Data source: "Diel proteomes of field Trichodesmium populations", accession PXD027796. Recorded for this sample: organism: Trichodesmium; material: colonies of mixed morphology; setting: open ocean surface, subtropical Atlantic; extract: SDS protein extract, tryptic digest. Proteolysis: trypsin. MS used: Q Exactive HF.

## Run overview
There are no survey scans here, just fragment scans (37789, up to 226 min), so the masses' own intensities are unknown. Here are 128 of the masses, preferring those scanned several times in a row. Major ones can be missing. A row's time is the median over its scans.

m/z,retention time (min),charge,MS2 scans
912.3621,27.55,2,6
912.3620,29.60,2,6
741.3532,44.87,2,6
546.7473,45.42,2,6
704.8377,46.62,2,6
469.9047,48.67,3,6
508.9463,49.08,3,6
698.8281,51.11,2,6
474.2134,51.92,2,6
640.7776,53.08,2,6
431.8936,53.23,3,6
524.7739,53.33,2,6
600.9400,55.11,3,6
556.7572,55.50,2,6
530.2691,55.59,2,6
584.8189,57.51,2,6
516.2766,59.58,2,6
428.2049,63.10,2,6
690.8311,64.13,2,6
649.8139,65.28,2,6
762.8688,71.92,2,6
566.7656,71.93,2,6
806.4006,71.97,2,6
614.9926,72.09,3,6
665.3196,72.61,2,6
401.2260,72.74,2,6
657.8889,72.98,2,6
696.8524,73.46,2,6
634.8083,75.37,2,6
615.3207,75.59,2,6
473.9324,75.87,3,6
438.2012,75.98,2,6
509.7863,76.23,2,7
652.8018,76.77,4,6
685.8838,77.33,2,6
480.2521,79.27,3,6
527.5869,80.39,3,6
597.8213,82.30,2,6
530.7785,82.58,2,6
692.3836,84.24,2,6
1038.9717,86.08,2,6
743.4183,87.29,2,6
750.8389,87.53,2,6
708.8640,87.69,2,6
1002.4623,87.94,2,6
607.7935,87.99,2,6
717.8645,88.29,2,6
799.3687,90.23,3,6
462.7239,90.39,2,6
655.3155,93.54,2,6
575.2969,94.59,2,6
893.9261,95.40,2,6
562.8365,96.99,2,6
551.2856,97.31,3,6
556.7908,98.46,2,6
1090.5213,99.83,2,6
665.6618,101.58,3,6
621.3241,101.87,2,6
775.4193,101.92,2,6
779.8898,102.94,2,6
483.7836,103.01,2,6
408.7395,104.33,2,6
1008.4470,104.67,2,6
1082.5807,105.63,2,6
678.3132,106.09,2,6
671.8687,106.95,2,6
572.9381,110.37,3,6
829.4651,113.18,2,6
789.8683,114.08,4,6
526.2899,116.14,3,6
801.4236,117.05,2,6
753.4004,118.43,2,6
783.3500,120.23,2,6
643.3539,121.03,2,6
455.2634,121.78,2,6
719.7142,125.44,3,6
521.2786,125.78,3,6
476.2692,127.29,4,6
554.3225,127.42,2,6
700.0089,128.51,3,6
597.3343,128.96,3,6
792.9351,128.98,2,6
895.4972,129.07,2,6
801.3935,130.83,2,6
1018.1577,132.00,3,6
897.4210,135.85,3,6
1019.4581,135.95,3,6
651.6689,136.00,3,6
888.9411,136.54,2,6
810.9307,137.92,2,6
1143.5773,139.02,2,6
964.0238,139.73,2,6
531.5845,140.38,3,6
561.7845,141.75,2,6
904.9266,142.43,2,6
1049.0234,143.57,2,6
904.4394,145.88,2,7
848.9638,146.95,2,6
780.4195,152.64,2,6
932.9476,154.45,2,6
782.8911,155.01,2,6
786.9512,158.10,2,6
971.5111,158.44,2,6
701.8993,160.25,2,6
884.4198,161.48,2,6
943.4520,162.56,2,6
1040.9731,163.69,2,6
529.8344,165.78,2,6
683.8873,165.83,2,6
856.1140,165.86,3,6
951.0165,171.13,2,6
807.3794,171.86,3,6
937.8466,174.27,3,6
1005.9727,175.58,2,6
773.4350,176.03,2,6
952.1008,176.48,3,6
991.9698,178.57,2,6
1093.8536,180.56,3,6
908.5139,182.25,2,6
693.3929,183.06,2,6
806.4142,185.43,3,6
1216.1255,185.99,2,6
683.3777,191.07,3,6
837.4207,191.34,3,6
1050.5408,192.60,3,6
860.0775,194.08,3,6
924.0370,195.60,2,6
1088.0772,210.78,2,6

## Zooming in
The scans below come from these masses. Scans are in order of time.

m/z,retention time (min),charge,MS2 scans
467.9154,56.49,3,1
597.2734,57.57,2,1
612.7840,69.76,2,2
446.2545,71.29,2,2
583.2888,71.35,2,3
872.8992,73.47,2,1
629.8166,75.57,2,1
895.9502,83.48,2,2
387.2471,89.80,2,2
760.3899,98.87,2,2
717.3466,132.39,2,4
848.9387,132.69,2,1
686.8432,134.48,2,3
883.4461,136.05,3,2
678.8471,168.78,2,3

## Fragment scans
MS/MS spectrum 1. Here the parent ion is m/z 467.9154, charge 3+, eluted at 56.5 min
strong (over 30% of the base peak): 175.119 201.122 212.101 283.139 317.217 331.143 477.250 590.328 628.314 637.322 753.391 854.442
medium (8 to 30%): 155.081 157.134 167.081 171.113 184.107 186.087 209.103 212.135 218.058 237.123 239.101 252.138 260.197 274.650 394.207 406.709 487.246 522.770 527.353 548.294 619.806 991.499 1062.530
Proposed peptide: KPNAHTYIC(cam)GLK (confidence 0.99)
Annotation:
y2	260.197
y3	317.217
y4	477.250
y5	590.328
y6	753.391
y7	854.442
y8	991.499
y9	1062.530
y11²⁺	637.322
b5	548.294
b5²⁺	274.650
b7²⁺	406.709
b11²⁺	628.314
y8-H2O²⁺	487.246
y9-H2O²⁺	522.770
b4-NH3	394.207
b11-NH3²⁺	619.806
internal GL	171.113
internal PN-CO	184.107
internal NA	186.087
internal AH	209.103
internal PN	212.101
internal C(cam)G	218.058
internal PNA	283.139
internal IC(cam)G	331.143

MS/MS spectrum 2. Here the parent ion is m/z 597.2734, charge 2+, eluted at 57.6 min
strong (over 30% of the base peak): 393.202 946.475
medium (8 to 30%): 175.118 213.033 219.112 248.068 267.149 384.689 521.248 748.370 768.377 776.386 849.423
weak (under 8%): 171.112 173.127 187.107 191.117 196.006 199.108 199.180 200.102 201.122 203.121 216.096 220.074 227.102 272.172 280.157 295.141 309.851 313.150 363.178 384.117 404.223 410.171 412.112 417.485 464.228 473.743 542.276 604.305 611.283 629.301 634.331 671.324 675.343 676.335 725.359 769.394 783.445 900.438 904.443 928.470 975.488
Proposed peptide: SC(cam)PTNLGTGMR (confidence 0.99)
Annotation:
y1	175.118
y3	363.178
y4	464.228
y5	521.248
y6	634.331
y7	748.370
y8	849.423
y9	946.475
y9²⁺	473.743
b2	248.068
y9-H2O	928.470
a2	220.074
internal GTG	216.096
internal PTN-H2O	295.141
internal PTN	313.150

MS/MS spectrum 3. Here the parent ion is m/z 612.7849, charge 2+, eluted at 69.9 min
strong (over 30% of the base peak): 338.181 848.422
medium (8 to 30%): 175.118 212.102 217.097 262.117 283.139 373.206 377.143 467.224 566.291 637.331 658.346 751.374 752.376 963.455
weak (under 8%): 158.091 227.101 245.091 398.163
Proposed peptide: FNDPNAVEYR (confidence 0.99)
Annotation:
y1	175.118
y2	338.181
y3	467.224
y4	566.291
y5	637.331
y6	751.374
y7	848.422
y8	963.455
b2	262.117
b3	377.143
y1-NH3	158.091
b2-NH3	245.091
internal PN	212.102
internal PNA	283.139
internal DPNA	398.163

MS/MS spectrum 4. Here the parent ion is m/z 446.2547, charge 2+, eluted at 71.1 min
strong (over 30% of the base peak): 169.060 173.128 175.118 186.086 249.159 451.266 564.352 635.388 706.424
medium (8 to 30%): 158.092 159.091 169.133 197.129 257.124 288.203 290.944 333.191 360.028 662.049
Proposed peptide: GQAALYLR (confidence 0.99)
Annotation:
y1	175.118
y2	288.203
y3	451.266
y4	564.352
y5	635.388
y6	706.424
b2	186.086
b3	257.124
b2-NH3	169.060
a2	158.092

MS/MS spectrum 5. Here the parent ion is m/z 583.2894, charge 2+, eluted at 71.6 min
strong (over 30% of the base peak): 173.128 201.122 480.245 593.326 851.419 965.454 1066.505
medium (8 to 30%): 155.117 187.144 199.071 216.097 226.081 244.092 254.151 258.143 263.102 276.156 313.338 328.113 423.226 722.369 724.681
Proposed peptide: VTNEEIGFEK (confidence 0.99)
Annotation:
y2	276.156
y3	423.226
y4	480.245
y5	593.326
y6	722.369
y7	851.419
y8	965.454
y9	1066.505
b2	201.122
y2-H2O	258.143
a2	173.128
internal TN	216.097
internal NE-H2O	226.081
internal NE	244.092

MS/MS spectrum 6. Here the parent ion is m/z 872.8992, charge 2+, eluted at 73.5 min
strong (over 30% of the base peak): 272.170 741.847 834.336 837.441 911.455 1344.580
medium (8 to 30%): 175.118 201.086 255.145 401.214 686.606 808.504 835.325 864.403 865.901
Proposed peptide: FDDRNADGLAGPDEPR (confidence 0.90)
Annotation:
y1	175.118
y2	272.170
y3	401.214
y9	911.455
y14²⁺	741.847
b7	834.336
b13	1344.580
y2-NH3	255.145

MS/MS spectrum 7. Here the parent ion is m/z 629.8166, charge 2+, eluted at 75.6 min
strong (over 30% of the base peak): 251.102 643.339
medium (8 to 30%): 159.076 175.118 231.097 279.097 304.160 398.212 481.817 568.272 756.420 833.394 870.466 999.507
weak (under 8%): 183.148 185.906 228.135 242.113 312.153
Proposed peptide: SATENLPIEER (confidence 0.99)
Annotation:
y1	175.118
y2	304.160
y5	643.339
y6	756.420
y7	870.466
y8	999.507
b2	159.076
b3-H2O	242.113
internal NL	228.135
internal TE	231.097

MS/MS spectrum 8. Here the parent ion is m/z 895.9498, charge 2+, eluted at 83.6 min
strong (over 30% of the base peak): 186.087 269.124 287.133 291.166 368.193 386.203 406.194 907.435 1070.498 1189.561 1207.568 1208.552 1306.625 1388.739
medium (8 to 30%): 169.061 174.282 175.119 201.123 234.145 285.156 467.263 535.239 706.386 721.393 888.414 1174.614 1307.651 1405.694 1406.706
Proposed peptide: GQTVVVHYTGTLEDGSK (confidence 0.99)
Annotation:
y2	234.145
y3	291.166
y4	406.194
y5	535.239
y9	907.435
y10	1070.498
y11	1207.568
y12	1306.625
y13	1405.694
b2	186.087
b3	287.133
b4	386.203
b7	721.393
b2-NH3	169.061
b3-H2O	269.124
b4-H2O	368.193
b5-H2O	467.263
internal TV	201.123
y13 M+1	1406.706

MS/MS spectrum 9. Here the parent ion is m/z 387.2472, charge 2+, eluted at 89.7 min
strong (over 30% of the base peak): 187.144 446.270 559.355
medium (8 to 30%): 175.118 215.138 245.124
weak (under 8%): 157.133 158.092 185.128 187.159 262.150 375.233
Proposed peptide: TLLALSR (confidence 0.98)
Annotation:
y1	175.118
y2	262.150
y3	375.233
y4	446.270
y5	559.355
b2	215.138
y1-NH3	158.092
y2-NH3	245.124
a2	187.144
internal LA-CO	157.133
internal LA	185.128

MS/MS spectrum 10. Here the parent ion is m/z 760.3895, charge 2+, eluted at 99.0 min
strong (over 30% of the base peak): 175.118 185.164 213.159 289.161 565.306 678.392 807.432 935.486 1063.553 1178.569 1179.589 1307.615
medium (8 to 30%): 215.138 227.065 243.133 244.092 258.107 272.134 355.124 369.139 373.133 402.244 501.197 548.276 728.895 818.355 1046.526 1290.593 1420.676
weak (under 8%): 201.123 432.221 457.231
Proposed peptide: VLEDQQEIYLNR (confidence 0.99)
Annotation:
y1	175.118
y2	289.161
y3	402.244
y4	565.306
y5	678.392
y6	807.432
y7	935.486
y8	1063.553
y9	1178.569
y10	1307.615
b2	213.159
b4	457.231
y2-NH3	272.134
y4-NH3	548.276
y8-NH3	1046.526
y10-NH3	1290.593
a2	185.164
internal LE-CO	215.138
internal LE	243.133
internal DQ	244.092
internal QE	258.107
internal EDQ-H2O	355.124
internal EDQ	373.133

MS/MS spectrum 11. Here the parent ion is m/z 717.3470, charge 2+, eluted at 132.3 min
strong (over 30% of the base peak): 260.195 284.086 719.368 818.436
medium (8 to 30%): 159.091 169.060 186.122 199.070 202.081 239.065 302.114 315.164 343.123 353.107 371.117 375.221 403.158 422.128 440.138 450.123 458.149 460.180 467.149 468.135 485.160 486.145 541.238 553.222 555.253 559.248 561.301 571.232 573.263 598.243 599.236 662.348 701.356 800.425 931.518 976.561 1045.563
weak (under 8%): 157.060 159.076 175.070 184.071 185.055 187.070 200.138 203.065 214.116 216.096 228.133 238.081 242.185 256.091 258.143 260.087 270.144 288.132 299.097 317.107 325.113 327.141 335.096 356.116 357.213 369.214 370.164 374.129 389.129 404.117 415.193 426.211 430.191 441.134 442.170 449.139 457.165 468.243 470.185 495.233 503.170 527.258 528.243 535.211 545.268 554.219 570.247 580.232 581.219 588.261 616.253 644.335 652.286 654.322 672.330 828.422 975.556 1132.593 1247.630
Proposed peptide: DSNGT(fo)LVMEALQK (confidence 0.90)
Annotation:
y6	719.368
y7	818.436
y8	931.518
b2	203.065
b3	317.107
b4	374.129
b5	503.170
b6	616.253
y2-NH3	258.143
y6-H2O	701.356
y7-H2O	800.425
b2-H2O	185.055
b3-H2O	299.097
b4-H2O	356.116
b5-H2O	485.160
b5-NH3	486.145
b6-H2O	598.243
b6-NH3	599.236
a2	175.070
a6	588.261

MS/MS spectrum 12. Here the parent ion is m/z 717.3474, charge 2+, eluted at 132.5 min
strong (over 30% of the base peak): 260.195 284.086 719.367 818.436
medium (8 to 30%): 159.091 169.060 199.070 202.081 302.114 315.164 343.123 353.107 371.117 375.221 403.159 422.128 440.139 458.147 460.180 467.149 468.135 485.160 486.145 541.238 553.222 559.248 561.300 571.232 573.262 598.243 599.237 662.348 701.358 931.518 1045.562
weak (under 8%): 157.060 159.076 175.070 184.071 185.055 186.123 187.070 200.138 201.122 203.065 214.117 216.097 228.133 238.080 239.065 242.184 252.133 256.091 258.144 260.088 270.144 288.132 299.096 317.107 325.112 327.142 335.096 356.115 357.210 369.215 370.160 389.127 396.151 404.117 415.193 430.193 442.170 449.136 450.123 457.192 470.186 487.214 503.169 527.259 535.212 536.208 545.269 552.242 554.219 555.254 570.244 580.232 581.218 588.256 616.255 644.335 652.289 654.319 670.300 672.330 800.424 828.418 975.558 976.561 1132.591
Proposed peptide: DSNGT(fo)LVMEALQK (confidence 0.40)
Annotation:
y6	719.367
y7	818.436
y8	931.518
b2	203.065
b3	317.107
b5	503.169
b6	616.255
y2-NH3	258.144
y6-H2O	701.358
y7-H2O	800.424
b2-H2O	185.055
b3-H2O	299.096
b4-H2O	356.115
b5-H2O	485.160
b5-NH3	486.145
b6-H2O	598.243
b6-NH3	599.237
a2	175.070
a6	588.256

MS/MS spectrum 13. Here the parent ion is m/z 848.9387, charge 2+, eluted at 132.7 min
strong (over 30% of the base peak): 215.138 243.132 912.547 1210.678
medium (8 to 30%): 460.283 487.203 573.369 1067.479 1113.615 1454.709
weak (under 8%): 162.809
Proposed peptide: LEEDPSNPELILTAR (confidence 0.90)
Annotation:
y4	460.283
y5	573.369
y8	912.547
y10	1113.615
y11	1210.678
b2	243.132
b4	487.203
a2	215.138

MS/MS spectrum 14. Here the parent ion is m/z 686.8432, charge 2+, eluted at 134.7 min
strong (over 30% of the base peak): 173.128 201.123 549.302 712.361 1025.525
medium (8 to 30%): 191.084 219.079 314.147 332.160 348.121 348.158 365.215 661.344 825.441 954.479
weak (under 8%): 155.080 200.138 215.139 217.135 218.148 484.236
Proposed peptide: SLM(ox)AELYPSFAK (confidence 0.99)
Annotation:
y2	218.148
y3	365.215
y5	549.302
y6	712.361
y7	825.441
y8	954.479
y9	1025.525
b2	201.123
b3	348.158
y2-H2O	200.138
b5-CH4SO	484.236
a2	173.128
internal M(ox)A-CO	191.084
internal M(ox)A	219.079
internal LM(ox)A	332.160
internal M(ox)AE	348.121

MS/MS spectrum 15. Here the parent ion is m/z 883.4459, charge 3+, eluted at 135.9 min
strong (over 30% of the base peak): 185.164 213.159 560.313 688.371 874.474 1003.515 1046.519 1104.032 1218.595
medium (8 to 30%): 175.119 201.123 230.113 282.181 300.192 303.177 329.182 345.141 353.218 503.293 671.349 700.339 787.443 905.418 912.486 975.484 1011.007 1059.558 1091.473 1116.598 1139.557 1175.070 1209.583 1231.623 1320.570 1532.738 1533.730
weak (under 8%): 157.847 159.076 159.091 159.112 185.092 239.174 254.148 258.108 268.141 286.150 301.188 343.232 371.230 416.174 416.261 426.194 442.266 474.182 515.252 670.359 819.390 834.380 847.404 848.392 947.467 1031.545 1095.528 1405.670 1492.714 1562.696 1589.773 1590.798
Proposed peptide: VVTAADAAGRFPSSSDLESVQGSIQR (confidence 0.99)
Annotation:
y1	175.119
y2	303.177
y3	416.261
y4	503.293
y5	560.313
y6	688.371
y7	787.443
y8	874.474
y9	1003.515
y10	1116.598
y11	1231.623
y14	1492.714
y15	1589.773
y18²⁺	975.484
y19²⁺	1011.007
y20²⁺	1046.519
y21²⁺	1104.032
y22²⁺	1139.557
y23²⁺	1175.070
b3	300.192
b4	371.230
b5	442.266
b10	912.486
b11	1059.558
b16	1532.738
y2-NH3	286.150
y6-H2O	670.359
y6-NH3	671.349
y21-NH3²⁺	1095.528
b3-H2O	282.181
b4-H2O	353.218
a4	343.232
internal PS	185.092
internal VT	201.123
internal AAD	258.108
internal SIQ	329.182
internal PSSSD	474.182
b16 M+1	1533.730

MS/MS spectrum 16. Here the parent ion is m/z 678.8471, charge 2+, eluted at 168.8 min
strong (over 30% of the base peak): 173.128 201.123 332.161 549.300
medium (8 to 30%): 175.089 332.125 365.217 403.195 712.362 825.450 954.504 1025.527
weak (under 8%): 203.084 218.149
Relative to scan 14, this peptide measures about 15.99 Da lighter. The peaks in common include that scan's b2, y2, y3, y5, y6, y7 and y9. Shifted by that mass: that scan's b3 to 332.161.
Proposed peptide: SLMAELYPSFAK (confidence 0.99)
Annotation:
y2	218.149
y3	365.217
y5	549.300
y6	712.362
y7	825.450
y8	954.504
y9	1025.527
b2	201.123
b3	332.161
b4	403.195
a2	173.128
internal MA-CO	175.089
internal MA	203.084
internal MAE	332.125

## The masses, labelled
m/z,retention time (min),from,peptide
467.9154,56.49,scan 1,KPNAHTYIC(cam)GLK
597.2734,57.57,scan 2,SC(cam)PTNLGTGMR
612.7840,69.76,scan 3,FNDPNAVEYR
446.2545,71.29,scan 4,GQAALYLR
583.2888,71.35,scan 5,VTNEEIGFEK
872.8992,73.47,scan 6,FDDRNADGLAGPDEPR
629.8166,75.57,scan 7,SATENLPIEER
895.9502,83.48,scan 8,GQTVVVHYTGTLEDGSK
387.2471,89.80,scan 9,TLLALSR
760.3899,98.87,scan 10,VLEDQQEIYLNR
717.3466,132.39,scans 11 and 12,DSNGT(fo)LVMEALQK
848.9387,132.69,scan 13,LEEDPSNPELILTAR
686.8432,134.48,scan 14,SLM(ox)AELYPSFAK
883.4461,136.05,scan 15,VVTAADAAGRFPSSSDLESVQGSIQR
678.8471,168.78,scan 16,SLMAELYPSFAK